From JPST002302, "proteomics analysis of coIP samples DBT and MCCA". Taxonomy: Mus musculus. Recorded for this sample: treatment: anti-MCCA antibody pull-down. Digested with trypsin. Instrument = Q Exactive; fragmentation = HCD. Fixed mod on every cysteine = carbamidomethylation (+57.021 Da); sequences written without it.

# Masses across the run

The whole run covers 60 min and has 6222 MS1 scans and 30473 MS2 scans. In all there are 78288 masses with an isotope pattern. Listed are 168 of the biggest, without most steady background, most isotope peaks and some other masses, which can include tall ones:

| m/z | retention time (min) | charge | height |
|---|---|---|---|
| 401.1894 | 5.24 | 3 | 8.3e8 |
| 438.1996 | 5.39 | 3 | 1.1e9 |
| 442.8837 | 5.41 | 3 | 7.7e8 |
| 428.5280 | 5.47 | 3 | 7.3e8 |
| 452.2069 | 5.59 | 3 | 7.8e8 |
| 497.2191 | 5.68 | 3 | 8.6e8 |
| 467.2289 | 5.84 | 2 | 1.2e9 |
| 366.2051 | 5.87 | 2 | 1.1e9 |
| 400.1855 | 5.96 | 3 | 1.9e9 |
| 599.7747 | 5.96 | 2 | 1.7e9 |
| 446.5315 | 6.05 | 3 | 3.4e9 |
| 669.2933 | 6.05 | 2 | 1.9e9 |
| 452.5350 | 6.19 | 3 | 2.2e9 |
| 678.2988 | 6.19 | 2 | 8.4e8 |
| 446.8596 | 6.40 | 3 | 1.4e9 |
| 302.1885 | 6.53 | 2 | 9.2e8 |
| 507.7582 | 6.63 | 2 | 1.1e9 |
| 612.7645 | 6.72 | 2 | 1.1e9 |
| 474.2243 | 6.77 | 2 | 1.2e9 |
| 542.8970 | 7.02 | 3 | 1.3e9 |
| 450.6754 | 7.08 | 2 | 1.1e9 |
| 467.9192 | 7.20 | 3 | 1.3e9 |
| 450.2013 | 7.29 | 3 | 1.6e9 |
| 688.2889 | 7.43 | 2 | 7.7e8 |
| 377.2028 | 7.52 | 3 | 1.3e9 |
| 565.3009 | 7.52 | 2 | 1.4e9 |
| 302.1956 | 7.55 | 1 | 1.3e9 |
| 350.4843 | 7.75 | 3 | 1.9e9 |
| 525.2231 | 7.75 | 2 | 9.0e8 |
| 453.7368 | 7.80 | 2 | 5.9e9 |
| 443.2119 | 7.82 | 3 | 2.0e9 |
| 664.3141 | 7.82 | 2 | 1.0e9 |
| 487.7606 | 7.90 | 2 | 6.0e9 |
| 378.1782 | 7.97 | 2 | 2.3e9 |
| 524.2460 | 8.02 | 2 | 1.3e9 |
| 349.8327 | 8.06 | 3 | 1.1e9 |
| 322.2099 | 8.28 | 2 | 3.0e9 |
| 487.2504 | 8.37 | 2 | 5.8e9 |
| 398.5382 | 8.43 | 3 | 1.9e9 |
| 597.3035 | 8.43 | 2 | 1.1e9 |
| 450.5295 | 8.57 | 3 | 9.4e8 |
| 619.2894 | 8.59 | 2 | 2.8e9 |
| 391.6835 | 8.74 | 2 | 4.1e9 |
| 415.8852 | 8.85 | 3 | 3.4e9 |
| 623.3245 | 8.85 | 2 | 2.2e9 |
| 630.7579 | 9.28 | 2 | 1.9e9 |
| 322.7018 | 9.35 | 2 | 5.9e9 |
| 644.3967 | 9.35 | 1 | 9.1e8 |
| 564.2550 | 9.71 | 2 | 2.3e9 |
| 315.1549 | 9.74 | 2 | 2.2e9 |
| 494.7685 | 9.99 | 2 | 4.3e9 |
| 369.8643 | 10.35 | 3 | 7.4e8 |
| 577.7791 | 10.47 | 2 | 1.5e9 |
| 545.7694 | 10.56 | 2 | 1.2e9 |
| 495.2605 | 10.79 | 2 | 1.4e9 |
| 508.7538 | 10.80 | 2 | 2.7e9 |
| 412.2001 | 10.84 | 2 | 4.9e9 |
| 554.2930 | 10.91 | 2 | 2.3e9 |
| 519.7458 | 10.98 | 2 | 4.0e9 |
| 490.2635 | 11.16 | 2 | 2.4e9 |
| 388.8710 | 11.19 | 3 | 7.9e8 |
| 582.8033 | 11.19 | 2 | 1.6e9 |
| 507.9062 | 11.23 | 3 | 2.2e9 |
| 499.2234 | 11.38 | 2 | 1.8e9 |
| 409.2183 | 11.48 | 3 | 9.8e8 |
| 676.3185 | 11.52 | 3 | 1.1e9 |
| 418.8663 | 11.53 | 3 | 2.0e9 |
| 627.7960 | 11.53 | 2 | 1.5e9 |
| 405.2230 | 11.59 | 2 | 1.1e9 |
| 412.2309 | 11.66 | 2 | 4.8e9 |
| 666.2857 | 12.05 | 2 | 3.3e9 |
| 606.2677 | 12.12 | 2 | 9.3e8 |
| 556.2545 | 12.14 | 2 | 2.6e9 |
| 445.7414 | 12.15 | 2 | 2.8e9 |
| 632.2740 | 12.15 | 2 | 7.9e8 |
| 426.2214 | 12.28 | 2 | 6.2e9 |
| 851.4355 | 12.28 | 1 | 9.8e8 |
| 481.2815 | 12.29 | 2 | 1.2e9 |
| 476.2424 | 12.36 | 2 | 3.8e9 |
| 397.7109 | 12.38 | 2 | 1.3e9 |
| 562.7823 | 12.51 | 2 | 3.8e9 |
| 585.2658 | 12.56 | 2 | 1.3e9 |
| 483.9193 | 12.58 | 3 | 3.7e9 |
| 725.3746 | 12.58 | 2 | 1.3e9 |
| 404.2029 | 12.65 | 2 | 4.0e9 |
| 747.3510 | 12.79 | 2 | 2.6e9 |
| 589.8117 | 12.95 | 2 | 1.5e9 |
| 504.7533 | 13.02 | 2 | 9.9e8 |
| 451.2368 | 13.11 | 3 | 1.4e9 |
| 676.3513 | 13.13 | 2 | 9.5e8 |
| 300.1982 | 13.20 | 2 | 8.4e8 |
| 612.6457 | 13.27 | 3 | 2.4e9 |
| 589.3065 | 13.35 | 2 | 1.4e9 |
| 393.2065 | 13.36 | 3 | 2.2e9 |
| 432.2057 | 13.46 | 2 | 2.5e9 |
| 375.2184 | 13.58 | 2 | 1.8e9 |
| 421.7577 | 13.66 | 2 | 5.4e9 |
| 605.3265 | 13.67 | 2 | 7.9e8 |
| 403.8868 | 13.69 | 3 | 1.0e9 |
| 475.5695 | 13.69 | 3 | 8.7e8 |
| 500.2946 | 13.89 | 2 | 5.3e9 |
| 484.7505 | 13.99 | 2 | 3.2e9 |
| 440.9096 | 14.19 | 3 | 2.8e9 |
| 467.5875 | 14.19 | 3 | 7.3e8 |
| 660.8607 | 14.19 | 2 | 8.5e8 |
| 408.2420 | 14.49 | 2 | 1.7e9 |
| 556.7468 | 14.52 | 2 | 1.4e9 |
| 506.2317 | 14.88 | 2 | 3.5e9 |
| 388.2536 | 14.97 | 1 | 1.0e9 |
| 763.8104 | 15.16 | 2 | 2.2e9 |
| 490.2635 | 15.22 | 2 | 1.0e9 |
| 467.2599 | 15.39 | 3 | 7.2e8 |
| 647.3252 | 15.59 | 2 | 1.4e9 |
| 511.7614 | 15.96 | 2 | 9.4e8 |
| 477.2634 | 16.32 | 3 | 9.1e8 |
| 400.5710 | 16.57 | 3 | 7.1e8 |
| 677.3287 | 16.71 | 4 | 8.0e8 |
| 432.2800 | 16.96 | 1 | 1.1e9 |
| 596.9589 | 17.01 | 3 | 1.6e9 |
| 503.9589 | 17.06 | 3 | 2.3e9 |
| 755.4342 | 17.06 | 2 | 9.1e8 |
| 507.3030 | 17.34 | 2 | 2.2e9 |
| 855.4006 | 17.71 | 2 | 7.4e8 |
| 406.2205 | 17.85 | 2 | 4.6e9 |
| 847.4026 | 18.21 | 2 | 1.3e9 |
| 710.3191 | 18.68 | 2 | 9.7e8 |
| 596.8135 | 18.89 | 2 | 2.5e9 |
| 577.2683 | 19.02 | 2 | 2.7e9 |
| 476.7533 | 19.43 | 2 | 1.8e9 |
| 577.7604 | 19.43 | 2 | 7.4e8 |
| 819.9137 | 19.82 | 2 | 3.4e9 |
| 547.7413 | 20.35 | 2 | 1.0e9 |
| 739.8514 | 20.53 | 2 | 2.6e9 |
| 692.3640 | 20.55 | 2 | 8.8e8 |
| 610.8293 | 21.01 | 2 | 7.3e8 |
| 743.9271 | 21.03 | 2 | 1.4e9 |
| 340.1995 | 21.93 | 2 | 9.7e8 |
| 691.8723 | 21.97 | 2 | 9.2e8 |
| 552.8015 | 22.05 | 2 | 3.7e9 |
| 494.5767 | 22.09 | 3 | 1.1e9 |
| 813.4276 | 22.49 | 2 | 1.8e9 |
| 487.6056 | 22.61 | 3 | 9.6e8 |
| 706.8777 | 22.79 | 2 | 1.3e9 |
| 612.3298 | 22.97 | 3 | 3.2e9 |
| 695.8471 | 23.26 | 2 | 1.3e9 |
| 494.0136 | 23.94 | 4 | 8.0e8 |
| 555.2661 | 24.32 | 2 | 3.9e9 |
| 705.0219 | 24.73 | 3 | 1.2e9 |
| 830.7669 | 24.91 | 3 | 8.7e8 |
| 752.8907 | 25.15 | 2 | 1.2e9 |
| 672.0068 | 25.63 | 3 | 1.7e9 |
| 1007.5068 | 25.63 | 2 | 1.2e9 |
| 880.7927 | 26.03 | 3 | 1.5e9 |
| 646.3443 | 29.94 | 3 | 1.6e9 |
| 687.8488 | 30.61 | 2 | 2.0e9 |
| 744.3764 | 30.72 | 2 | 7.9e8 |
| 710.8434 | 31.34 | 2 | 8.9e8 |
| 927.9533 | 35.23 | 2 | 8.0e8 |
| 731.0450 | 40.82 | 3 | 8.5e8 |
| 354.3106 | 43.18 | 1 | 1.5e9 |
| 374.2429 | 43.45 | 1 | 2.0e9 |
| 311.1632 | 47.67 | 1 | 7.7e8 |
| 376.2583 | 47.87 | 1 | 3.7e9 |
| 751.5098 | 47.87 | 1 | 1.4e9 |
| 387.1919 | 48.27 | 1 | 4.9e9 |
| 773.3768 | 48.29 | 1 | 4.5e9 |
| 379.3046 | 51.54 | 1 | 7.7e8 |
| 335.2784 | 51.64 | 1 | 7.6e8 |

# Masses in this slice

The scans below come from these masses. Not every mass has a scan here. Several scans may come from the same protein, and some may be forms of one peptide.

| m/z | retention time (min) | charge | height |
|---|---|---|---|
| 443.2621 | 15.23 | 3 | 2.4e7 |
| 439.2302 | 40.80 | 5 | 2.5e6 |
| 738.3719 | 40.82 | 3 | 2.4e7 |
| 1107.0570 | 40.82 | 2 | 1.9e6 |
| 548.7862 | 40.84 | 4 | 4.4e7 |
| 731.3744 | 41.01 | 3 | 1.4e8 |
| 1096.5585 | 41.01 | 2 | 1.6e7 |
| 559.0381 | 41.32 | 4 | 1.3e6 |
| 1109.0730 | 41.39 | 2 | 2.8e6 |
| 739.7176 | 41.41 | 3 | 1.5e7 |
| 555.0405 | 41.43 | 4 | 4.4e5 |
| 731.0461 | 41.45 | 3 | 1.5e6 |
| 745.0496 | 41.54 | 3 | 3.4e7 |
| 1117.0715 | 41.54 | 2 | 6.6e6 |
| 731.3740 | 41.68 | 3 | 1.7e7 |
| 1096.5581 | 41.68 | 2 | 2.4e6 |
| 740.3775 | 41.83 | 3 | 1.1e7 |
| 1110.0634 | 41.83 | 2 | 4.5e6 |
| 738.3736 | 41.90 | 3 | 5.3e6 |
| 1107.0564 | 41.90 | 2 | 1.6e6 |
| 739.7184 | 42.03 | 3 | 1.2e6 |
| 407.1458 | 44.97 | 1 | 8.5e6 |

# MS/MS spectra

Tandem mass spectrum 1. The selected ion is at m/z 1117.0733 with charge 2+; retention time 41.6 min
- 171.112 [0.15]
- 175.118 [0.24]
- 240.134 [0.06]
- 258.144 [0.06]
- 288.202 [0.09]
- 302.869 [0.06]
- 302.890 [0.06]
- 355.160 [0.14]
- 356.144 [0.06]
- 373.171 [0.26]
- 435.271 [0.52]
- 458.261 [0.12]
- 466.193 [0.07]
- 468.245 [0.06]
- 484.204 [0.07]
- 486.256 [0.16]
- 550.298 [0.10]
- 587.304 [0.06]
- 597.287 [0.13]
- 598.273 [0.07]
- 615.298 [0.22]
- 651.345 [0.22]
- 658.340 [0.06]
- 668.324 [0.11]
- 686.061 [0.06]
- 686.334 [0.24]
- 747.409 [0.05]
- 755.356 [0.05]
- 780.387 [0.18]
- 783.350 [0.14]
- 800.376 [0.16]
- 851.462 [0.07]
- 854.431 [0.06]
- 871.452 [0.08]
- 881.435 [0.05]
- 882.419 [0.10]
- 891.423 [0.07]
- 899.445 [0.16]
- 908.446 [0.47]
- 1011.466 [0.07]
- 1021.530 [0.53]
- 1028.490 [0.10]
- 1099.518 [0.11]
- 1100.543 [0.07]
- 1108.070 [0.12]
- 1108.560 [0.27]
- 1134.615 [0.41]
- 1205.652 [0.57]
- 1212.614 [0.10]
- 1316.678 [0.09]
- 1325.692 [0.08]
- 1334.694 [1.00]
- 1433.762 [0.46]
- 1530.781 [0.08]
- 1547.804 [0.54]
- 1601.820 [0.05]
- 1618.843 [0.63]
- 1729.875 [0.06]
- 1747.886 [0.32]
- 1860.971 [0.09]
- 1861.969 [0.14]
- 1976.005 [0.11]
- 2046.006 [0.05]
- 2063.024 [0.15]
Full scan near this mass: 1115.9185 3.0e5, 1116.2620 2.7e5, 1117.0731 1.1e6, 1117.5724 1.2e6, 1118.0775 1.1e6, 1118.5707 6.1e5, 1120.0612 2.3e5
Fragment ions: 175.118 y(1) +R, 288.202 y(2) +L, 435.271 y(3) +F, 550.298 y(4) +D, 651.345 y(5) +T, 780.387 y(6) +E, 908.446 y(7) +Q, 1021.530 y(8) +I, 1134.615 y(9) +L, 1205.652 y(10) +A, 1334.694 y(11) +E, 1433.762 y(12) +V, 1547.804 y(13) +N, 1618.843 y(14) +A, 1747.886 y(15) +E, 1860.971 y(16) +L, 1976.005 y(17) +D, 2063.024 y(18) +S, 171.112 b(1) +[Acetyl]-K, 258.144 b(2) +S, 373.171 b(3) +D, 486.256 b(4) +L, 615.298 b(5) +E, 686.334 b(6) +A, 800.376 b(7) +N, 899.445 b(8) +V, 1028.490 b(9) +E, 1099.518 b(10) +A, 1212.614 b(11) +L, 1325.692 b(12) +I, 891.423 y(7)-NH3, 1316.678 y(11)-H2O, 1530.781 y(13)-NH3, 1601.820 y(14)-NH3, 1729.875 y(15)-H2O, 2046.006 y(18)-NH3, 240.134 b(2)-H2O, 355.160 b(3)-H2O, 356.144 b(3)-NH3, 468.245 b(4)-H2O, 597.287 b(5)-H2O, 598.273 b(5)-NH3, 668.324 b(6)-H2O, 783.350 b(7)-NH3, 881.435 b(8)-H2O, 882.419 b(8)-NH3, 1011.466 b(9)-NH3, 458.261 a(4), 587.304 a(5), 658.340 a(6), 871.452 a(8), 1108.070 p-H2O^2+, 1108.560 p-NH3^2+, 1861.969 y(16) iso1
Best candidate: [Acetyl]-KSDLEANVEALIQETDFLR (0.90)

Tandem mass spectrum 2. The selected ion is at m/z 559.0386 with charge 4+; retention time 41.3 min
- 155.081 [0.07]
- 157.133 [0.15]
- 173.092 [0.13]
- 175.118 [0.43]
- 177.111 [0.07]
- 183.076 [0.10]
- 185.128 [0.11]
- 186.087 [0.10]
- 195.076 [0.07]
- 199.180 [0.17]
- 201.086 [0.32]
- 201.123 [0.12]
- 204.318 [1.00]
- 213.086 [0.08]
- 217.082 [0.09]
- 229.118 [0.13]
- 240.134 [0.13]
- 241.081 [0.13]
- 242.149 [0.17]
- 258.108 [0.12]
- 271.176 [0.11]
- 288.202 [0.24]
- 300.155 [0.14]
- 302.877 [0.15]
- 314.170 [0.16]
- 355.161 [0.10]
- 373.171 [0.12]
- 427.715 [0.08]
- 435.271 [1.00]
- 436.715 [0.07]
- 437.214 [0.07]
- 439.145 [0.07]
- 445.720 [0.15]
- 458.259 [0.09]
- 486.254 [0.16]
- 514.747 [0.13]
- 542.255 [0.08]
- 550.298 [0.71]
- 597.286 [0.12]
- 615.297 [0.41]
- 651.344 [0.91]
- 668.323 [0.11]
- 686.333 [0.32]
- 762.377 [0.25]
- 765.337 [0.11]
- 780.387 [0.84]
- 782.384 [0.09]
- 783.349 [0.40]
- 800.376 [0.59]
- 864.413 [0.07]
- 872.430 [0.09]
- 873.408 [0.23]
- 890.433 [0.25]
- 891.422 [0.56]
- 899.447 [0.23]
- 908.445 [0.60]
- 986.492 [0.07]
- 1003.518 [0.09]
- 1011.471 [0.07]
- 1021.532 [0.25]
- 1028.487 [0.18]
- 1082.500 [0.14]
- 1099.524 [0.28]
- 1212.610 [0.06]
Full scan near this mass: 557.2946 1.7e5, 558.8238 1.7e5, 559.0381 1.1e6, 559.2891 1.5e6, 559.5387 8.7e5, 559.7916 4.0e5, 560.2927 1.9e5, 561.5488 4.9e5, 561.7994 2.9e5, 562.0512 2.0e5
The same neutral mass as scan 1, in a different charge state and at about the same time. Shared peaks include scan 1's y(1), y(2), y(3), y(4), y(5), y(6), y(7) and y(8).
Fragment ions: 175.118 y(1) +R, 288.202 y(2) +L, 435.271 y(3) +F, 550.298 y(4) +D, 651.344 y(5) +T, 780.387 y(6) +E, 908.445 y(7) +Q, 1021.532 y(8) +I, 373.171 b(3) +[Acetyl]-KSD, 486.254 b(4) +L, 615.297 b(5) +E, 686.333 b(6) +A, 800.376 b(7) +N, 899.447 b(8) +V, 1028.487 b(9) +E, 514.747 b(9)^2+, 1099.524 b(10) +A, 1212.610 b(11) +L, 271.176 y(2)-NH3, 762.377 y(6)-H2O, 890.433 y(7)-H2O, 891.422 y(7)-NH3, 445.720 y(7)-H2O^2+, 1003.518 y(8)-H2O, 240.134 b(2)-H2O, 355.161 b(3)-H2O, 597.286 b(5)-H2O, 668.323 b(6)-H2O, 783.349 b(7)-NH3, 1082.500 b(10)-NH3, 458.259 a(4), 157.133 int(AL-CO), 173.092 int(EA-CO), 183.076 int(EA-H2O), 185.128 int(AL), 186.087 int(AN), 201.086 int(EA), 201.123 int(DL-CO), 217.082 int(TD), 229.118 int(DL), 242.149 int(IQ), 258.108 int(QE), 300.155 int(VEA), 314.170 int(LEA)
Best candidate: [Acetyl]-KSDLEANVEALIQETDFLR (0.85)

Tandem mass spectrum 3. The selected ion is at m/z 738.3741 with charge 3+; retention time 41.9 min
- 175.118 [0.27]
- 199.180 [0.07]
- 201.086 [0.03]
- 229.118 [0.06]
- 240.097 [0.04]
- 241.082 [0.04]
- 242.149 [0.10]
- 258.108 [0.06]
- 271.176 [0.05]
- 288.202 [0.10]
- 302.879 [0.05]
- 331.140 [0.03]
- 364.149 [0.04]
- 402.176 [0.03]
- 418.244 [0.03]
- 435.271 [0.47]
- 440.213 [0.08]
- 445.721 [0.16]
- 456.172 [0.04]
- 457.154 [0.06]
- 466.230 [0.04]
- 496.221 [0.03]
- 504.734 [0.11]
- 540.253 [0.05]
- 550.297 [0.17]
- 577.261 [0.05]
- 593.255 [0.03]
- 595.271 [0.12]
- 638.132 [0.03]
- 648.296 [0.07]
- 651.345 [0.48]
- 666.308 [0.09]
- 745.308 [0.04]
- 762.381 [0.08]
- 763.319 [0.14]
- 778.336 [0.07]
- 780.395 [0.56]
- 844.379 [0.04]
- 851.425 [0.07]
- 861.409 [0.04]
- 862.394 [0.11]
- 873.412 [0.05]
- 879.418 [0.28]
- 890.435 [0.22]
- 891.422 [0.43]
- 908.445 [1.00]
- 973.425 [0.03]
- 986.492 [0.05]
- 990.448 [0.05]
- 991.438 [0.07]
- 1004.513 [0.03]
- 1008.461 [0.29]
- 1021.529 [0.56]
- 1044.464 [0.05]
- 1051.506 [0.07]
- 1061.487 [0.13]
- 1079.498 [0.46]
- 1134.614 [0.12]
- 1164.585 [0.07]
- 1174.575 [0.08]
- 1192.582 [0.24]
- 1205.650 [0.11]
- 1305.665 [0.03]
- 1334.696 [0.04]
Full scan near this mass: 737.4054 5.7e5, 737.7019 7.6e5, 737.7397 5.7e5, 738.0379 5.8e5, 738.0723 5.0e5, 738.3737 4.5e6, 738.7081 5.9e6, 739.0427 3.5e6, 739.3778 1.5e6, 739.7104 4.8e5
Relative to scan 2, this peptide measures about 20.02 Da lighter. The peaks in common include that scan's y(1), y(2), y(3), y(4), y(5), y(6), y(7) and y(8). Moved by the same mass: scan 2's b(4) to 466.230, b(5) to 595.271, b(6) to 666.308, b(8) to 879.418, b(9) to 1008.461.
Fragment ions: 175.118 y(1) +R, 288.202 y(2) +L, 435.271 y(3) +F, 550.297 y(4) +D, 651.345 y(5) +T, 780.395 y(6) +E, 908.445 y(7) +Q, 1021.529 y(8) +I, 1134.614 y(9) +L, 1205.650 y(10) +A, 1334.696 y(11) +E, 466.230 b(4), 595.271 b(5) +E, 666.308 b(6) +A, 879.418 b(8) +NV, 440.213 b(8)^2+, 1008.461 b(9) +E, 504.734 b(9)^2+, 1079.498 b(10) +A, 540.253 b(10)^2+, 1192.582 b(11) +L, 1305.665 b(12) +I, 271.176 y(2)-NH3, 418.244 y(3)-NH3, 762.381 y(6)-H2O, 890.435 y(7)-H2O, 891.422 y(7)-NH3, 445.721 y(7)-H2O^2+, 1004.513 y(8)-NH3, 577.261 b(5)-H2O, 648.296 b(6)-H2O, 763.319 b(7)-NH3, 861.409 b(8)-H2O, 862.394 b(8)-NH3, 990.448 b(9)-H2O, 991.438 b(9)-NH3, 496.221 b(9)-NH3^2+, 1061.487 b(10)-H2O, 1174.575 b(11)-H2O, 851.425 a(8), 1051.506 a(10), 1164.585 a(11), 201.086 int(EA), 229.118 int(VE), 240.097 int(QE-H2O), 242.149 int(IQ), 258.108 int(QE), 364.149 int(TDF)
Best candidate: KSDLEANVEALIQETDFLR with a sodium ion in place of a proton (+21.982 Da) (unlocalised) (0.90)

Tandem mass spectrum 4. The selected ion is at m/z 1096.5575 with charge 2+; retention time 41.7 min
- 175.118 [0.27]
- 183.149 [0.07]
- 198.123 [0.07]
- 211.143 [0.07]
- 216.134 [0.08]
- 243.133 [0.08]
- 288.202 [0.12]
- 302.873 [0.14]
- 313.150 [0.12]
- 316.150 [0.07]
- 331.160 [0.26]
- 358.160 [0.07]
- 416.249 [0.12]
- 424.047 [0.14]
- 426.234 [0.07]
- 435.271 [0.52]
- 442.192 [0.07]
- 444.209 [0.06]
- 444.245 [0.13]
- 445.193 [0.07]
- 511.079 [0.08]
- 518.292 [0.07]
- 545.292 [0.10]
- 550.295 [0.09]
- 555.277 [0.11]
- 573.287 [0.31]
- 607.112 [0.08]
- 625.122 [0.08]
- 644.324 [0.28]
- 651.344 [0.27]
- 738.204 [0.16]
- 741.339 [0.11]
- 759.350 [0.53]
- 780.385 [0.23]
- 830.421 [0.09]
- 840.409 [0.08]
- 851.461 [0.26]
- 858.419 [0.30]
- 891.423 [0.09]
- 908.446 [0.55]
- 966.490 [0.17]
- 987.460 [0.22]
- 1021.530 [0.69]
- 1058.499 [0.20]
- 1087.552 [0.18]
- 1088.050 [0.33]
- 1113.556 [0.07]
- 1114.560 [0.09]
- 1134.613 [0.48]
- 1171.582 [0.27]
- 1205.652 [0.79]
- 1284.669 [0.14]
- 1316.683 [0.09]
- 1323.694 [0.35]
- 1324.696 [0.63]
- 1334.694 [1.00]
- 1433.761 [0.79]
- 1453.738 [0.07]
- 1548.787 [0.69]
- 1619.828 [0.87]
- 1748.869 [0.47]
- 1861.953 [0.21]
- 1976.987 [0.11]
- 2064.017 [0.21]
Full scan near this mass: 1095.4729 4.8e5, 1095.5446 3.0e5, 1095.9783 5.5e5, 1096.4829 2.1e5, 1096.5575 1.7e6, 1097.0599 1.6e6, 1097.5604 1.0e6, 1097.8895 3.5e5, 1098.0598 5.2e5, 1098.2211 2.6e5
Relative to scan 3, the neutral mass is about 21.00 Da lighter. Shared peaks include scan 3's y(4), y(5), y(6), y(7), y(8), y(9), y(10) and y(11). Moved by the same mass: scan 3's b(8) to 858.419, b(9) to 987.460, b(10) to 1058.499, b(11) to 1171.582, b(12) to 1284.669.
Fragment ions: 175.118 y(1) +R, 288.202 y(2) +L, 435.271 y(3) +F, 550.295 y(4) +D, 651.344 y(5) +T, 780.385 y(6) +E, 908.446 y(7) +Q, 1021.530 y(8) +I, 1134.613 y(9) +L, 1205.652 y(10) +A, 1334.694 y(11) +E, 1433.761 y(12) +V, 1548.787 y(13) +N[Deamidated], 1619.828 y(14) +A, 1748.869 y(15) +E, 1861.953 y(16) +L, 1976.987 y(17) +D, 2064.017 y(18) +S, 216.134 b(2) +KS, 331.160 b(3) +D, 444.245 b(4) +L, 573.287 b(5) +E, 644.324 b(6) +A, 759.350 b(7) +N[Deamidated], 858.419 b(8) +V, 987.460 b(9) +E, 1058.499 b(10) +A, 1171.582 b(11) +L, 1284.669 b(12) +I, 891.423 y(7)-NH3, 1316.683 y(11)-H2O, 198.123 b(2)-H2O, 313.150 b(3)-H2O, 426.234 b(4)-H2O, 555.277 b(5)-H2O, 741.339 b(7)-H2O, 840.409 b(8)-H2O, 416.249 a(4), 545.292 a(5), 830.421 a(8), 1087.552 p-H2O^2+, 1088.050 p-NH3^2+, 243.133 int(LE), 316.150 int(SDL), 358.160 int(DLE), 445.193 int(SDLE)
Best candidate: KSDLEAN[Deamidated]VEALIQETDFLR (0.99)

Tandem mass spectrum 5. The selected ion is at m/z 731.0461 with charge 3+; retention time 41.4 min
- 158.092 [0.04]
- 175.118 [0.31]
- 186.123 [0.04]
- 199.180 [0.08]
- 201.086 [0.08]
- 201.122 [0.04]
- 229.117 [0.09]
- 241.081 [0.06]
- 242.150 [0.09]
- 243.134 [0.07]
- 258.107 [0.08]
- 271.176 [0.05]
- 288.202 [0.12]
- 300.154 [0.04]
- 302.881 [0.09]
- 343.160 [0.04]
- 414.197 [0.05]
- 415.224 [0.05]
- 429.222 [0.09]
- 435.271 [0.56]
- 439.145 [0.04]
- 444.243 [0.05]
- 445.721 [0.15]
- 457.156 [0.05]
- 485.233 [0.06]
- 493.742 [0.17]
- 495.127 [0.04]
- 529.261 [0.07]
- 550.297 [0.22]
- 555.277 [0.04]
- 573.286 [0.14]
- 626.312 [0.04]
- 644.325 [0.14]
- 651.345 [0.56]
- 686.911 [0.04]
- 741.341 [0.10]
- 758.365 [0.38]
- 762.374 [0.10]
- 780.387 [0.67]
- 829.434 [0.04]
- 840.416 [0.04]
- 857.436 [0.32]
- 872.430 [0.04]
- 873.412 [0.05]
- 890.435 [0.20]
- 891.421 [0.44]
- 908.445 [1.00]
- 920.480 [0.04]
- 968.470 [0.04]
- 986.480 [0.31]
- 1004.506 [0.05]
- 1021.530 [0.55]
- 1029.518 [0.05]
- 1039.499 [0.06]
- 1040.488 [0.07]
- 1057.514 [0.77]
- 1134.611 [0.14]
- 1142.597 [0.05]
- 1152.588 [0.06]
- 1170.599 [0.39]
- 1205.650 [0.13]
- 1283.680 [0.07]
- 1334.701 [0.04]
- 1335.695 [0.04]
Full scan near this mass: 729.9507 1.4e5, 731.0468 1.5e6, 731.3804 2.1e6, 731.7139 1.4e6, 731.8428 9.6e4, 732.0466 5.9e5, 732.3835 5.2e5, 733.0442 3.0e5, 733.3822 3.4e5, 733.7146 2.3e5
Compared with scan 4, the neutral mass is about 0.98 Da lighter. Recurring here: scan 4's y(4), y(5), y(6), y(7), y(8), y(9), y(10) and y(11). Shifted by that mass: scan 4's b(7) to 758.365, b(8) to 857.436, b(9) to 986.480, b(10) to 1057.514, b(11) to 1170.599.
Fragment ions: 175.118 y(1) +R, 288.202 y(2) +L, 435.271 y(3) +F, 550.297 y(4) +D, 651.345 y(5) +T, 780.387 y(6) +E, 908.445 y(7) +Q, 1021.530 y(8) +I, 1134.611 y(9) +L, 1205.650 y(10) +A, 1334.701 y(11) +E, 444.243 b(4), 573.286 b(5) +E, 644.325 b(6) +A, 758.365 b(7) +N, 857.436 b(8) +V, 429.222 b(8)^2+, 986.480 b(9) +E, 493.742 b(9)^2+, 1057.514 b(10) +A, 529.261 b(10)^2+, 1170.599 b(11) +L, 1283.680 b(12) +I, 158.092 y(1)-NH3, 271.176 y(2)-NH3, 762.374 y(6)-H2O, 890.435 y(7)-H2O, 891.421 y(7)-NH3, 445.721 y(7)-H2O^2+, 1004.506 y(8)-NH3, 555.277 b(5)-H2O, 626.312 b(6)-H2O, 741.341 b(7)-NH3, 840.416 b(8)-NH3, 968.470 b(9)-H2O, 485.233 b(9)-NH3^2+, 1039.499 b(10)-H2O, 1040.488 b(10)-NH3, 1152.588 b(11)-H2O, 829.434 a(8), 1029.518 a(10), 1142.597 a(11), 201.086 int(EA), 201.122 int(DL-CO), 229.117 int(DL), 242.150 int(IQ), 243.134 int(LE), 258.107 int(QE), 300.154 int(VEA), 343.160 int(NVE), 414.197 int(EANV), 1335.695 y(11) iso1
Best candidate: KSDLEANVEALIQETDFLR (0.99)

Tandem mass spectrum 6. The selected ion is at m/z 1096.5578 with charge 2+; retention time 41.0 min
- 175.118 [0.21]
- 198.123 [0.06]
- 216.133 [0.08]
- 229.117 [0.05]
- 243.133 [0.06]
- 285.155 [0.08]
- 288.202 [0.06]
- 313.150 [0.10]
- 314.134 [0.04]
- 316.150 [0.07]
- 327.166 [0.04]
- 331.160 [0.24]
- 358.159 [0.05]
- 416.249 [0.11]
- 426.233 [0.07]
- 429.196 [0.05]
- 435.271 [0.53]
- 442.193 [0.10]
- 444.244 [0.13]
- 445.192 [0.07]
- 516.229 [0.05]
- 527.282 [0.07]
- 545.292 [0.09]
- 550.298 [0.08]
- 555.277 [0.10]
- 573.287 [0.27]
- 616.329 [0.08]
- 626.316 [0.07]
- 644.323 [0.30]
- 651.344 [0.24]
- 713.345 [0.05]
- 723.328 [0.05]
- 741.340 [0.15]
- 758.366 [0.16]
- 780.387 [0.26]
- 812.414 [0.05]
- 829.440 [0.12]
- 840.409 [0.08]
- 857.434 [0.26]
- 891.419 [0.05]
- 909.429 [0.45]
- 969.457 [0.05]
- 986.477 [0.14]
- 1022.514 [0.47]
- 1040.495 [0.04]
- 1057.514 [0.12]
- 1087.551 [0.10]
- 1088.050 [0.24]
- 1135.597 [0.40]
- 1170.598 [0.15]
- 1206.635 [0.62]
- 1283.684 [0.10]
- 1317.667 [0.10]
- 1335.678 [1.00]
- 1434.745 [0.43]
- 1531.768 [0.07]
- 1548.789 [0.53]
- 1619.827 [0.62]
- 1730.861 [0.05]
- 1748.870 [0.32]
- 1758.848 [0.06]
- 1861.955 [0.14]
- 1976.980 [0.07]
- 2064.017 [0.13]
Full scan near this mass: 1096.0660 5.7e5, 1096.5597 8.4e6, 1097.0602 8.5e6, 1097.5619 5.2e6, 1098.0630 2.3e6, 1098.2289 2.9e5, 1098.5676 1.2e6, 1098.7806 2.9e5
The same precursor as scan 4. A modification may sit on another residue here, which would move the fragments between the two sites. The peaks in common include scan 4's y(5), y(6), y(13), y(14), y(15), y(16), y(17) and y(18).
Fragment ions: 175.118 y(1) +R, 288.202 y(2) +L, 435.271 y(3) +F, 550.298 y(4) +D, 651.344 y(5) +T, 780.387 y(6) +E, 909.429 y(7) +Q[Deamidated], 1022.514 y(8) +I, 1135.597 y(9) +L, 1206.635 y(10) +A, 1335.678 y(11) +E, 1434.745 y(12) +V, 1548.789 y(13) +N, 1619.827 y(14) +A, 1748.870 y(15) +E, 1861.955 y(16) +L, 1976.980 y(17) +D, 2064.017 y(18) +S, 216.133 b(2) +KS, 331.160 b(3) +D, 444.244 b(4) +L, 573.287 b(5) +E, 644.323 b(6) +A, 758.366 b(7) +N, 857.434 b(8) +V, 986.477 b(9) +E, 1057.514 b(10) +A, 1170.598 b(11) +L, 1283.684 b(12) +I, 891.419 y(7)-H2O, 1317.667 y(11)-H2O, 1531.768 y(13)-NH3, 1730.861 y(15)-H2O, 198.123 b(2)-H2O, 313.150 b(3)-H2O, 314.134 b(3)-NH3, 426.233 b(4)-H2O, 555.277 b(5)-H2O, 626.316 b(6)-H2O, 741.340 b(7)-NH3, 840.409 b(8)-NH3, 969.457 b(9)-NH3, 1040.495 b(10)-NH3, 416.249 a(4), 545.292 a(5), 616.329 a(6), 829.440 a(8), 1087.551 p-H2O^2+, 1088.050 p-NH3^2+, 229.117 int(DL), 243.133 int(LE), 285.155 int(ANV), 316.150 int(SDL), 358.159 int(DLE), 429.196 int(DLEA), 445.192 int(SDLE)
Best candidate: KSDLEANVEALIQ[Deamidated]ETDFLR (0.99)

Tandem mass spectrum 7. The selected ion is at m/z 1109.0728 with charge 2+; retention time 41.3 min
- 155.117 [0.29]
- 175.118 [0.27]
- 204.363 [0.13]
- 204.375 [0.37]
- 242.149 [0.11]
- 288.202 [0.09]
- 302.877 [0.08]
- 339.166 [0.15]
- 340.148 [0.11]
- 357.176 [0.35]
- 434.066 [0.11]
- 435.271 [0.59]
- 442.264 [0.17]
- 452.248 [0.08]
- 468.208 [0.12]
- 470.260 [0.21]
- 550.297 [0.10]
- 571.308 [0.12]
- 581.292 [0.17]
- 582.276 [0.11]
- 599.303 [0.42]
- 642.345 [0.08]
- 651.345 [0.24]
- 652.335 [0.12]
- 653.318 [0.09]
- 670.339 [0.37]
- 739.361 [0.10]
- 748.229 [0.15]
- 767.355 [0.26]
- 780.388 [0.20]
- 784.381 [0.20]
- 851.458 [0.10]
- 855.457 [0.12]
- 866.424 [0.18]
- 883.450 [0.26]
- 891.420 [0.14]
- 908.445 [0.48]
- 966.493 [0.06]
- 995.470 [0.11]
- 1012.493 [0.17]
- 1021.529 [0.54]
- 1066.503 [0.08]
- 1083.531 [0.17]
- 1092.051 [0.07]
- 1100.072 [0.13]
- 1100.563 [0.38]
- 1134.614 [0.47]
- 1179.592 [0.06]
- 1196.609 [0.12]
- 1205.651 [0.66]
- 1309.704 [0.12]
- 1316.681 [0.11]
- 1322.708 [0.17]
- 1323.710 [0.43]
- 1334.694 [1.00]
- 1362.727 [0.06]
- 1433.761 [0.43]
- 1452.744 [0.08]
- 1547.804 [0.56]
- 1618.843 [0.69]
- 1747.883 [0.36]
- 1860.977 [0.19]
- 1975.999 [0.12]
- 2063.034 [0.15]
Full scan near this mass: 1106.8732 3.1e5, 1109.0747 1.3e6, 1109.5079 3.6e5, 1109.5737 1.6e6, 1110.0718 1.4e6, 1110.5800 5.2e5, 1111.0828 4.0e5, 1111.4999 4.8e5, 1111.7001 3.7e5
Against scan 5, the neutral mass is about 26.01 Da heavier. Recurring here: scan 5's y(4), y(5), y(6), y(7), y(8), y(9), y(10) and y(11). Shifted by that mass: scan 5's b(4) to 470.260, b(5) to 599.303, b(6) to 670.339, b(7) to 784.381, b(8) to 883.450.
Fragment ions: 175.118 y(1) +R, 288.202 y(2) +L, 435.271 y(3) +F, 550.297 y(4) +D, 651.345 y(5) +T, 780.388 y(6) +E, 908.445 y(7) +Q, 1021.529 y(8) +I, 1134.614 y(9) +L, 1205.651 y(10) +A, 1334.694 y(11) +E, 1433.761 y(12) +V, 1547.804 y(13) +N, 1618.843 y(14) +A, 1747.883 y(15) +E, 1860.977 y(16) +L, 1975.999 y(17) +D, 2063.034 y(18) +S, 155.117 b(1) +[Delta:H(2)C(2)]-K, 242.149 b(2) +S, 357.176 b(3) +D, 470.260 b(4) +L, 599.303 b(5) +E, 670.339 b(6) +A, 784.381 b(7) +N, 883.450 b(8) +V, 1012.493 b(9) +E, 1083.531 b(10) +A, 1196.609 b(11) +L, 1309.704 b(12) +I, 891.420 y(7)-NH3, 1316.681 y(11)-H2O, 339.166 b(3)-H2O, 340.148 b(3)-NH3, 452.248 b(4)-H2O, 581.292 b(5)-H2O, 582.276 b(5)-NH3, 652.335 b(6)-H2O, 653.318 b(6)-NH3, 767.355 b(7)-NH3, 866.424 b(8)-NH3, 995.470 b(9)-NH3, 1066.503 b(10)-NH3, 1179.592 b(11)-NH3, 442.264 a(4), 571.308 a(5), 642.345 a(6), 855.457 a(8), 1100.072 p-H2O^2+, 1100.563 p-NH3^2+
Best candidate: [Delta:H(2)C(2)]-KSDLEANVEALIQETDFLR (0.90)

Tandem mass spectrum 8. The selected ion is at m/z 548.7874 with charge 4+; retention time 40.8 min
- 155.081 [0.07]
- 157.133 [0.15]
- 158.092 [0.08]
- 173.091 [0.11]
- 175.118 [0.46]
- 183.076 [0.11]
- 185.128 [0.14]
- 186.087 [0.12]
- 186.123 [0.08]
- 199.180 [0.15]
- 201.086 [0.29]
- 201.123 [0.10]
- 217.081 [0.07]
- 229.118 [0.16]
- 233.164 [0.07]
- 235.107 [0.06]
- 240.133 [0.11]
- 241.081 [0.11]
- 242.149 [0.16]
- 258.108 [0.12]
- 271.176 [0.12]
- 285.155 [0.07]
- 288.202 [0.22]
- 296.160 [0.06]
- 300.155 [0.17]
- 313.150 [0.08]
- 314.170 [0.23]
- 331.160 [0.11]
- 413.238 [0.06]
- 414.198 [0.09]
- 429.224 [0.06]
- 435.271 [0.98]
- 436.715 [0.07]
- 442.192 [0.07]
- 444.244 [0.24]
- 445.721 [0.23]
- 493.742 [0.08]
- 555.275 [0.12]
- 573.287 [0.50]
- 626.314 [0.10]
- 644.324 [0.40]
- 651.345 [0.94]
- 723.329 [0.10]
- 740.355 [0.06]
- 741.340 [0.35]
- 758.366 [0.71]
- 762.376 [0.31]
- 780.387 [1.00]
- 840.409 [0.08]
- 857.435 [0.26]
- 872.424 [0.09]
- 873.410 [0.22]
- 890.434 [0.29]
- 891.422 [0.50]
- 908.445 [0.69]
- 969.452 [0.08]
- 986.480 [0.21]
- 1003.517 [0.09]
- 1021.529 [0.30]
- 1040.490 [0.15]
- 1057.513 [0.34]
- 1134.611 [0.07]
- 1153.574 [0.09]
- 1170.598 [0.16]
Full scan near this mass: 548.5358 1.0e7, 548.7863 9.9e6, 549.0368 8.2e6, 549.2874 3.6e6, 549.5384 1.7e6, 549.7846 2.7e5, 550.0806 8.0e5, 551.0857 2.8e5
Fragment ions: 175.118 y(1) +R, 288.202 y(2) +L, 435.271 y(3) +F, 651.345 y(5) +TD, 780.387 y(6) +E, 908.445 y(7) +Q, 1021.529 y(8) +I, 1134.611 y(9) +L, 331.160 b(3) +KSD, 444.244 b(4) +L, 573.287 b(5) +E, 644.324 b(6) +A, 758.366 b(7) +N, 857.435 b(8) +V, 429.224 b(8)^2+, 986.480 b(9) +E, 493.742 b(9)^2+, 1057.513 b(10) +A, 1170.598 b(11) +L, 158.092 y(1)-NH3, 271.176 y(2)-NH3, 762.376 y(6)-H2O, 890.434 y(7)-H2O, 891.422 y(7)-NH3, 445.721 y(7)-H2O^2+, 1003.517 y(8)-H2O, 313.150 b(3)-H2O, 555.275 b(5)-H2O, 626.314 b(6)-H2O, 740.355 b(7)-H2O, 741.340 b(7)-NH3, 840.409 b(8)-NH3, 969.452 b(9)-NH3, 1040.490 b(10)-NH3, 1153.574 b(11)-NH3, 157.133 int(AL-CO), 173.091 int(EA-CO), 183.076 int(EA-H2O), 185.128 int(AL), 186.087 int(AN), 201.086 int(EA), 201.123 int(DL-CO), 217.081 int(TD), 229.118 int(DL), 242.149 int(IQ), 258.108 int(QE), 285.155 int(ANV), 296.160 int(LEA-H2O), 300.155 int(VEA), 314.170 int(LEA), 413.238 int(VEAL), 414.198 int(EANV)
Best candidate: KSDLEANVEALIQETDFLR at M+1 (0.99)

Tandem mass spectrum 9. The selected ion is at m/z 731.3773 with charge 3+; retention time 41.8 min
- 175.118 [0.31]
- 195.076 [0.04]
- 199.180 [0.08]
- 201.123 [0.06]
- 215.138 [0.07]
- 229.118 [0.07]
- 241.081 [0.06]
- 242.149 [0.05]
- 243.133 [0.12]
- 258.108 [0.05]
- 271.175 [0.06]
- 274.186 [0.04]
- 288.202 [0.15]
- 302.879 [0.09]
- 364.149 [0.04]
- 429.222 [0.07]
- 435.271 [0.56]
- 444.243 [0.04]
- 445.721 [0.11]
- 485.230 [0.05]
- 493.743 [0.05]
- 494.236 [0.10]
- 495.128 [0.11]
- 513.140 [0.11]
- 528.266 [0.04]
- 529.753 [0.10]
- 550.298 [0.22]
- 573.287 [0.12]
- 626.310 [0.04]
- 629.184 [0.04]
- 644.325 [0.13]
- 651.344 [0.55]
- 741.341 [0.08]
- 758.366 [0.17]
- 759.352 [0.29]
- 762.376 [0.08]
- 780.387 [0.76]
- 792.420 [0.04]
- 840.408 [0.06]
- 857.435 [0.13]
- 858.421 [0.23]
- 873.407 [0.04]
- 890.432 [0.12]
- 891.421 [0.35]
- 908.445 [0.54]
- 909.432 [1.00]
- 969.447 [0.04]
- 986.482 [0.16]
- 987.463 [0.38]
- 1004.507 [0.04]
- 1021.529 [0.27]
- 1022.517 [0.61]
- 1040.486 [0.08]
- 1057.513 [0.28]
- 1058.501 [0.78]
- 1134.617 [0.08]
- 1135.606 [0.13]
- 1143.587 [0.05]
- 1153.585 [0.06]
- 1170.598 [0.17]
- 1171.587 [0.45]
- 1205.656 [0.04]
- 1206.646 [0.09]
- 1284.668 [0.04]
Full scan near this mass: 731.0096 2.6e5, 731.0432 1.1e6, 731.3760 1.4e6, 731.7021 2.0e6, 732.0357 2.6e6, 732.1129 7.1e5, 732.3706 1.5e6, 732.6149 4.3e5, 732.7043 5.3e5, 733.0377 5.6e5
The same neutral mass as scan 6, in a different charge state. A modification may sit on another residue here, which would move the fragments between the two sites. The peaks in common include that scan's b(5), b(6), y(1), y(2), y(3), y(4), y(5) and y(6).
Fragment ions: 175.118 y(1) +R, 288.202 y(2) +L, 435.271 y(3) +F, 550.298 y(4) +D, 651.344 y(5) +T, 780.387 y(6) +E, 908.445 y(7) +Q, 1021.529 y(8) +I, 1134.617 y(9) +L, 1205.656 y(10) +A, 444.243 b(4), 573.287 b(5) +E, 644.325 b(6) +A, 759.352 b(7) +N[Deamidated], 858.421 b(8) +V, 987.463 b(9) +E, 494.236 b(9)^2+, 1058.501 b(10) +A, 529.753 b(10)^2+, 1171.587 b(11) +L, 1284.668 b(12) +I, 271.175 y(2)-NH3, 762.376 y(6)-H2O, 890.432 y(7)-H2O, 891.421 y(7)-NH3, 445.721 y(7)-H2O^2+, 1004.507 y(8)-NH3, 626.310 b(6)-H2O, 741.341 b(7)-H2O, 840.408 b(8)-H2O, 969.447 b(9)-H2O, 485.230 b(9)-H2O^2+, 1040.486 b(10)-H2O, 1143.587 a(11), 201.123 int(DL-CO), 215.138 int(LE-CO), 229.118 int(DL), 242.149 int(IQ), 243.133 int(LE), 258.108 int(QE), 364.149 int(TDF)
Best candidate: KSDLEAN[Deamidated]VEALIQETDFLR (0.55) or KSDLEANVEALIQETDFLR at M+1 (0.10)
The 1 Da shift has two readings: isotope or deamidation.

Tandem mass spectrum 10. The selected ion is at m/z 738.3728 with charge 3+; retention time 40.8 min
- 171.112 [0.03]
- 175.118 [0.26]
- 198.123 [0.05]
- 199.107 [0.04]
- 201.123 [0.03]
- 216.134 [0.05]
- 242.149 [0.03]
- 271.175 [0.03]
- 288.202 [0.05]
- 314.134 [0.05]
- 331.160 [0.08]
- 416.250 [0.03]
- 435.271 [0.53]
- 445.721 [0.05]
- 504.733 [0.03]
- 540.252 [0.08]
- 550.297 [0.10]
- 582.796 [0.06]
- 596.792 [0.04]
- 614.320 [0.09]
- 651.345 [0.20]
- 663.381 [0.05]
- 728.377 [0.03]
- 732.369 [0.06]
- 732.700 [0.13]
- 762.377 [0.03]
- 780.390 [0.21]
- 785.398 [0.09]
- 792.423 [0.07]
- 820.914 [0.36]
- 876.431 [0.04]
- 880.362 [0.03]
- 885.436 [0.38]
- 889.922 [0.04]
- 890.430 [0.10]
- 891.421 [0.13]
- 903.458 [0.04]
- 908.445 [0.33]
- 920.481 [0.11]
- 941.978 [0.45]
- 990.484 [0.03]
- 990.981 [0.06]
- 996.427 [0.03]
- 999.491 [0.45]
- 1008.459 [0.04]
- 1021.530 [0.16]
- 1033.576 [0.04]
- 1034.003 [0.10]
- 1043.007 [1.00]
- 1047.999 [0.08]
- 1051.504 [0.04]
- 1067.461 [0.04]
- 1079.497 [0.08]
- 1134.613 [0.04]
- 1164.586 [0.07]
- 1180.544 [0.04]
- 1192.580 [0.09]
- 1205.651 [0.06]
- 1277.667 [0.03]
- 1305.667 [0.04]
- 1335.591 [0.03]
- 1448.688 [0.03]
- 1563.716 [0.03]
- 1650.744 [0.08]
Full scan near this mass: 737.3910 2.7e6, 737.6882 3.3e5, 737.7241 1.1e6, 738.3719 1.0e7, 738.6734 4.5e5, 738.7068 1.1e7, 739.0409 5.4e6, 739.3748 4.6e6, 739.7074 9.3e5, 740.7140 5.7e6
The same precursor as scan 3. A modification may sit on another residue here, which would move the fragments between the two sites. Shared peaks include that scan's y(3), y(4), y(5), y(6), y(7), y(8), y(9) and y(10).
Fragment ions: 175.118 y(1) +R, 288.202 y(2) +L, 435.271 y(3) +F, 550.297 y(4) +D, 651.345 y(5) +T, 780.390 y(6) +E, 908.445 y(7) +Q, 1021.530 y(8) +I, 1134.613 y(9) +L, 1205.651 y(10) +A, 728.377 y(12)^2+ +VE[Cation:Na], 785.398 y(13)^2+ +N, 820.914 y(14)^2+ +A, 885.436 y(15)^2+ +E, 941.978 y(16)^2+ +L, 999.491 y(17)^2+ +D, 1043.007 y(18)^2+ +S, 216.134 b(2) +KS, 331.160 b(3) +D, 1008.459 b(9), 504.733 b(9)^2+, 1079.497 b(10) +A, 540.252 b(10)^2+, 1192.580 b(11) +L, 596.792 b(11)^2+, 1305.667 b(12) +I, 889.922 b(16)^2+, 271.175 y(2)-NH3, 762.377 y(6)-H2O, 890.430 y(7)-H2O, 891.421 y(7)-NH3, 445.721 y(7)-H2O^2+, 876.431 y(15)-H2O^2+, 990.484 y(17)-H2O^2+, 990.981 y(17)-NH3^2+, 1034.003 y(18)-H2O^2+, 198.123 b(2)-H2O, 199.107 b(2)-NH3, 314.134 b(3)-NH3, 1051.504 a(10), 1164.586 a(11), 1277.667 a(12), 732.369 p-H2O^3+, 732.700 p-NH3^3+, 242.149 int(IQ)
Best candidate: KSDLEANVEALIQETDFLR + a sodium ion in place of a proton (+21.982 Da) (site open) (0.90)

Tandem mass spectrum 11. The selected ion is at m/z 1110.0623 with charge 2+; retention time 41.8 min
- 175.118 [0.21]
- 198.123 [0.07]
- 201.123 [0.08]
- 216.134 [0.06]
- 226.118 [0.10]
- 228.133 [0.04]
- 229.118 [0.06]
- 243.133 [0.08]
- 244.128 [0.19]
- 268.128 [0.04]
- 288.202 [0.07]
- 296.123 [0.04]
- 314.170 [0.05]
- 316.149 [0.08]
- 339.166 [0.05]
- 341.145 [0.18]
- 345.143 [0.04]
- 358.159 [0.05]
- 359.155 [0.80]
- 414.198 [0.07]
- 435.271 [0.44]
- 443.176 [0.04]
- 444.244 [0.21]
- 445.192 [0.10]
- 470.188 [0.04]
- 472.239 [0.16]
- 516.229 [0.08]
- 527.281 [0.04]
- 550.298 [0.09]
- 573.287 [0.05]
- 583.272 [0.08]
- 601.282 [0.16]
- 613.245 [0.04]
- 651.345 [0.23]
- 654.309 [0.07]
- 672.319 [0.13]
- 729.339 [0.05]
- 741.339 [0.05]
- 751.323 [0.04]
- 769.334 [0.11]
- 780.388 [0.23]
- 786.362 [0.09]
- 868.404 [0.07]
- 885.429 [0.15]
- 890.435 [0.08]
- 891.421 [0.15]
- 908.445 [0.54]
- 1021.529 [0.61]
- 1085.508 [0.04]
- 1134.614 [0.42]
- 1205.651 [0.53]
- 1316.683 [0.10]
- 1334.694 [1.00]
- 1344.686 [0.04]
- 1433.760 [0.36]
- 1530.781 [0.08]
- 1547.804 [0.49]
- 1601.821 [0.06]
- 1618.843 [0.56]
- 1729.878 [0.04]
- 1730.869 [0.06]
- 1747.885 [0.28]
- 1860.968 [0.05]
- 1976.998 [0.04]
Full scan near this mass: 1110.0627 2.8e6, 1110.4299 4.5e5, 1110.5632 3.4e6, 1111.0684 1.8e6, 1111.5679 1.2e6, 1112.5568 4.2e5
Against scan 5, this peptide measures about 27.99 Da heavier. Shared peaks include that scan's y(4), y(5), y(6), y(7), y(8), y(9), y(10) and y(11). Shifted by that mass: scan 5's b(4) to 472.239, b(5) to 601.282, b(6) to 672.319, b(7) to 786.362, b(8) to 885.429.
Fragment ions: 175.118 y(1) +R, 288.202 y(2) +L, 435.271 y(3) +F, 550.298 y(4) +D, 651.345 y(5) +T, 780.388 y(6) +E, 908.445 y(7) +Q, 1021.529 y(8) +I, 1134.614 y(9) +L, 1205.651 y(10) +A, 1334.694 y(11) +E, 1433.760 y(12) +V, 1547.804 y(13) +N, 1618.843 y(14) +A, 1747.885 y(15) +E, 1860.968 y(16) +L, 244.128 b(2) +K[Formyl]S, 359.155 b(3) +D, 472.239 b(4) +L, 601.282 b(5) +E, 672.319 b(6) +A, 786.362 b(7) +N, 885.429 b(8) +V, 1085.508 b(10) +EA, 890.435 y(7)-H2O, 891.421 y(7)-NH3, 1316.683 y(11)-H2O, 1530.781 y(13)-NH3, 1601.821 y(14)-NH3, 1729.878 y(15)-H2O, 1730.869 y(15)-NH3, 226.118 b(2)-H2O, 341.145 b(3)-H2O, 583.272 b(5)-H2O, 654.309 b(6)-H2O, 769.334 b(7)-NH3, 868.404 b(8)-NH3, 216.134 a(2), 444.244 a(4), 573.287 a(5), 201.123 int(DL-CO), 229.118 int(DL), 243.133 int(LE), 314.170 int(LEA), 316.149 int(SDL), 358.159 int(DLE), 414.198 int(EANV), 445.192 int(SDLE)
Best candidate: K[Formyl]SDLEANVEALIQETDFLR (0.90)

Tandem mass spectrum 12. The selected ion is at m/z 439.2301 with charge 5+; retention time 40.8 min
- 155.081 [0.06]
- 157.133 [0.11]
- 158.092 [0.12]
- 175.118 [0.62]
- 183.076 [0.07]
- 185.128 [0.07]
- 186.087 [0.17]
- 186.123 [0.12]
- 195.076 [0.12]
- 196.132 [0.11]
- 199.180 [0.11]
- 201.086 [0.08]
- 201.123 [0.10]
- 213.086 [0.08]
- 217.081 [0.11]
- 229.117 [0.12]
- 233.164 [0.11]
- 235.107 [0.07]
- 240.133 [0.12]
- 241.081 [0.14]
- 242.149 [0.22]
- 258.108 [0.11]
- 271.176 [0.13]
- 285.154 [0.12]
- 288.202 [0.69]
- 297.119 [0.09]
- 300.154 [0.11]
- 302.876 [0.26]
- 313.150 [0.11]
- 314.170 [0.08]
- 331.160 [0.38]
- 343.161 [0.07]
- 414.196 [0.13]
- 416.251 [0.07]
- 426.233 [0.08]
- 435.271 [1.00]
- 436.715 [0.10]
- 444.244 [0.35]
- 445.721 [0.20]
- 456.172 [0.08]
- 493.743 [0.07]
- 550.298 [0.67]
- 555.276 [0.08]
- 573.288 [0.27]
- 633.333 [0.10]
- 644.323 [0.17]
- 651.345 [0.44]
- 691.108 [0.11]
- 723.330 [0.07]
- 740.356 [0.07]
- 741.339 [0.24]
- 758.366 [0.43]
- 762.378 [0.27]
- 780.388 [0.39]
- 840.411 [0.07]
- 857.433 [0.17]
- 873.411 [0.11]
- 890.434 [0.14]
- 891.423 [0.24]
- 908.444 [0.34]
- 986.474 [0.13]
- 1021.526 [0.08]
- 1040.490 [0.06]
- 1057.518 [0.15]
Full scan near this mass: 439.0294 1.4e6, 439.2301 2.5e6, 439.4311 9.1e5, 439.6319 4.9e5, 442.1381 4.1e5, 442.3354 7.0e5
Fragment ions: 175.118 y(1) +R, 288.202 y(2) +L, 435.271 y(3) +F, 550.298 y(4) +D, 651.345 y(5) +T, 780.388 y(6) +E, 908.444 y(7) +Q, 1021.526 y(8) +I, 331.160 b(3) +KSD, 444.244 b(4) +L, 573.288 b(5) +E, 644.323 b(6) +A, 758.366 b(7) +N, 857.433 b(8) +V, 986.474 b(9) +E, 493.743 b(9)^2+, 1057.518 b(10) +A, 158.092 y(1)-NH3, 271.176 y(2)-NH3, 633.333 y(5)-H2O, 762.378 y(6)-H2O, 890.434 y(7)-H2O, 891.423 y(7)-NH3, 445.721 y(7)-H2O^2+, 313.150 b(3)-H2O, 426.233 b(4)-H2O, 555.276 b(5)-H2O, 740.356 b(7)-H2O, 741.339 b(7)-NH3, 840.411 b(8)-NH3, 1040.490 b(10)-NH3, 416.251 a(4), 157.133 int(AL-CO), 183.076 int(EA-H2O), 185.128 int(AL), 186.087 int(AN), 201.086 int(EA), 201.123 int(DL-CO), 217.081 int(TD), 229.117 int(DL), 242.149 int(IQ), 258.108 int(QE), 285.154 int(ANV), 300.154 int(VEA), 314.170 int(LEA), 343.161 int(NVE), 414.196 int(EANV)
Best candidate: KSDLEANVEALIQETDFLR at M+1 (0.99)

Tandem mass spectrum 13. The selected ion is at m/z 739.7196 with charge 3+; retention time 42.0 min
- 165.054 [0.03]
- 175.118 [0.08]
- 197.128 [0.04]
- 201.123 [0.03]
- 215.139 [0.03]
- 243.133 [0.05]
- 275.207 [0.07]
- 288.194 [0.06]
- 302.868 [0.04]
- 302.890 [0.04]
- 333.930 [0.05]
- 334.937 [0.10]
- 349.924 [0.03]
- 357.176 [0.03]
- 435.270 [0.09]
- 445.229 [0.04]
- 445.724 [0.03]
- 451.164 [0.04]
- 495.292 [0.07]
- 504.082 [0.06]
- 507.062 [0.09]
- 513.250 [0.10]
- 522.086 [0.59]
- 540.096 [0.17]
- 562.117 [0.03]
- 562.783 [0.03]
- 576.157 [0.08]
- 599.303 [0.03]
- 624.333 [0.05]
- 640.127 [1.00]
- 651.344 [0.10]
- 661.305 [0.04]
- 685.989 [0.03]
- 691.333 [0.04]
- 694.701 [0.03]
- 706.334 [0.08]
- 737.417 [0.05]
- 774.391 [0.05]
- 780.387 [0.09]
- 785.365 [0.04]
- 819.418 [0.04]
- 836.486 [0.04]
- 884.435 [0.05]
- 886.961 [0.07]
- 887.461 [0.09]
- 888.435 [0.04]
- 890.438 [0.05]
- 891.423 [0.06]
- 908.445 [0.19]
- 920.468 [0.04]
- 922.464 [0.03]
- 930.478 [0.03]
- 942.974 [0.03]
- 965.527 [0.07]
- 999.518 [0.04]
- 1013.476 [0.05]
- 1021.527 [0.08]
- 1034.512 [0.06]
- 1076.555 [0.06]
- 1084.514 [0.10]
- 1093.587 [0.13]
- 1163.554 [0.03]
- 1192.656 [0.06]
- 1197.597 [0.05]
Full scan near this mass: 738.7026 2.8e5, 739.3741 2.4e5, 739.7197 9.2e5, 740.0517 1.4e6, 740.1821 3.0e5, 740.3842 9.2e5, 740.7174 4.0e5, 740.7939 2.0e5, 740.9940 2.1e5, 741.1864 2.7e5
Same neutral mass and time as scan 7, whose b(3), b(5), y(3), y(5), y(6), y(7) and y(8) recur. So this is probably the same peptide, although on its own this scan gives no match.
Fragment ions: no ion series assigned
Best candidate: no peptide assigned

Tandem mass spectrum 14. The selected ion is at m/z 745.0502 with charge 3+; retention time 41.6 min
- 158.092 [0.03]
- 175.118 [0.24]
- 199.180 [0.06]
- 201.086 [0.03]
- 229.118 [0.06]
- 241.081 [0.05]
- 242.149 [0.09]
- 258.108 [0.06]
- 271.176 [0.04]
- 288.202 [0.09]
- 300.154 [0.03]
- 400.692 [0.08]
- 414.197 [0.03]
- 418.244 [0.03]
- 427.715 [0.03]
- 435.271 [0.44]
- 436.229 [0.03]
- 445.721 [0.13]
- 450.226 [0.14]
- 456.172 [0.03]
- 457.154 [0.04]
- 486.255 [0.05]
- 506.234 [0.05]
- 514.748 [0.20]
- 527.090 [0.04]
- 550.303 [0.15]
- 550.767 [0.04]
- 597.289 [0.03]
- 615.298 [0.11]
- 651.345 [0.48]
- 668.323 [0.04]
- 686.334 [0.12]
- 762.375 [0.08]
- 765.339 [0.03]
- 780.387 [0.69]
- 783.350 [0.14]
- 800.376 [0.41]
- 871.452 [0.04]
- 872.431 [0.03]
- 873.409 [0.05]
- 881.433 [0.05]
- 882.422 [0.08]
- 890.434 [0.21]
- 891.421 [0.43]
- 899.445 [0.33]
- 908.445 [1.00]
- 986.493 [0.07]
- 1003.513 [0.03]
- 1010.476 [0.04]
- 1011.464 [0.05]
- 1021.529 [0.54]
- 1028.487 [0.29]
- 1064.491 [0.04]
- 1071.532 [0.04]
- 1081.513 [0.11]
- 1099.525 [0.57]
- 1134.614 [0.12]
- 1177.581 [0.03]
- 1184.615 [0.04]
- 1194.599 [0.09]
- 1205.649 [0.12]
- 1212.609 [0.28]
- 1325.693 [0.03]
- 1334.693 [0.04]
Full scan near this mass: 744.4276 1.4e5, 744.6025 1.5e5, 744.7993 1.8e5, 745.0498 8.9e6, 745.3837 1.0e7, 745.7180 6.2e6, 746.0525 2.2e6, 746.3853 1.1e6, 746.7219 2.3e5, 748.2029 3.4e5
The same neutral mass as scan 1, in a different charge state and at about the same time. Shared peaks include that scan's y(4), y(5), y(6), y(7), y(8), y(9), y(10) and y(11).
Fragment ions: 175.118 y(1) +R, 288.202 y(2) +L, 435.271 y(3) +F, 550.303 y(4) +D, 651.345 y(5) +T, 780.387 y(6) +E, 908.445 y(7) +Q, 1021.529 y(8) +I, 1134.614 y(9) +L, 1205.649 y(10) +A, 1334.693 y(11) +E, 486.255 b(4), 615.298 b(5) +E, 686.334 b(6) +A, 800.376 b(7) +N, 400.692 b(7)^2+, 899.445 b(8) +V, 450.226 b(8)^2+, 1028.487 b(9) +E, 514.748 b(9)^2+, 1099.525 b(10) +A, 1212.609 b(11) +L, 1325.693 b(12) +I, 158.092 y(1)-NH3, 271.176 y(2)-NH3, 418.244 y(3)-NH3, 762.375 y(6)-H2O, 890.434 y(7)-H2O, 891.421 y(7)-NH3, 445.721 y(7)-H2O^2+, 1003.513 y(8)-H2O, 597.289 b(5)-H2O, 668.323 b(6)-H2O, 783.350 b(7)-NH3, 881.433 b(8)-H2O, 882.422 b(8)-NH3, 1010.476 b(9)-H2O, 1011.464 b(9)-NH3, 506.234 b(9)-NH3^2+, 1081.513 b(10)-H2O, 1194.599 b(11)-H2O, 871.452 a(8), 1071.532 a(10), 1184.615 a(11), 201.086 int(EA), 229.118 int(DL), 242.149 int(IQ), 258.108 int(QE), 300.154 int(VEA), 414.197 int(EANV)
Best candidate: [Acetyl]-KSDLEANVEALIQETDFLR (0.85)

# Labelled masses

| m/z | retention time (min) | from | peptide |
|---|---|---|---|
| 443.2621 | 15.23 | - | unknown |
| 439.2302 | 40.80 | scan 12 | KSDLEANVEALIQETDFLR at M+1 |
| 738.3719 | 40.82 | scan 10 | KSDLEANVEALIQETDFLR, carrying a sodium ion in place of a proton (+21.982 Da) at an undetermined site |
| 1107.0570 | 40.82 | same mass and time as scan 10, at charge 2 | KSDLEANVEALIQETDFLR with a sodium ion in place of a proton (+21.982 Da); the site is not settled |
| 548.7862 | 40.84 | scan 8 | KSDLEANVEALIQETDFLR at M+1 |
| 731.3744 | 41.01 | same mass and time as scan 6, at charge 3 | KSDLEANVEALIQ[Deamidated]ETDFLR |
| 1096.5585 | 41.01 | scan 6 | KSDLEANVEALIQ[Deamidated]ETDFLR |
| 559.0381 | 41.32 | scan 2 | [Acetyl]-KSDLEANVEALIQETDFLR |
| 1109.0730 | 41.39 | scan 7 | [Delta:H(2)C(2)]-KSDLEANVEALIQETDFLR |
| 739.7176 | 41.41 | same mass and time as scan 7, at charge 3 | [Delta:H(2)C(2)]-KSDLEANVEALIQETDFLR |
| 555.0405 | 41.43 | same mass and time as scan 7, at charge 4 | [Delta:H(2)C(2)]-KSDLEANVEALIQETDFLR |
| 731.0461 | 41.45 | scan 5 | KSDLEANVEALIQETDFLR |
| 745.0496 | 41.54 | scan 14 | [Acetyl]-KSDLEANVEALIQETDFLR |
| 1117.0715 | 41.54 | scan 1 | [Acetyl]-KSDLEANVEALIQETDFLR |
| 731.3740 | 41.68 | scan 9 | KSDLEAN[Deamidated]VEALIQETDFLR (uncertain) |
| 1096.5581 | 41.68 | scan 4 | KSDLEAN[Deamidated]VEALIQETDFLR |
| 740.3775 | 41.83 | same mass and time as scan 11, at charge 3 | K[Formyl]SDLEANVEALIQETDFLR |
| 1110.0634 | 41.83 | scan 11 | K[Formyl]SDLEANVEALIQETDFLR |
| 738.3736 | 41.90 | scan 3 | KSDLEANVEALIQETDFLR + a sodium ion in place of a proton (+21.982 Da) (site open) |
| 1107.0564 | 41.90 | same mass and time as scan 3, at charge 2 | KSDLEANVEALIQETDFLR + a sodium ion in place of a proton (+21.982 Da) (site open) |
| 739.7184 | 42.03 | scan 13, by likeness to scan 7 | [Delta:H(2)C(2)]-KSDLEANVEALIQETDFLR |
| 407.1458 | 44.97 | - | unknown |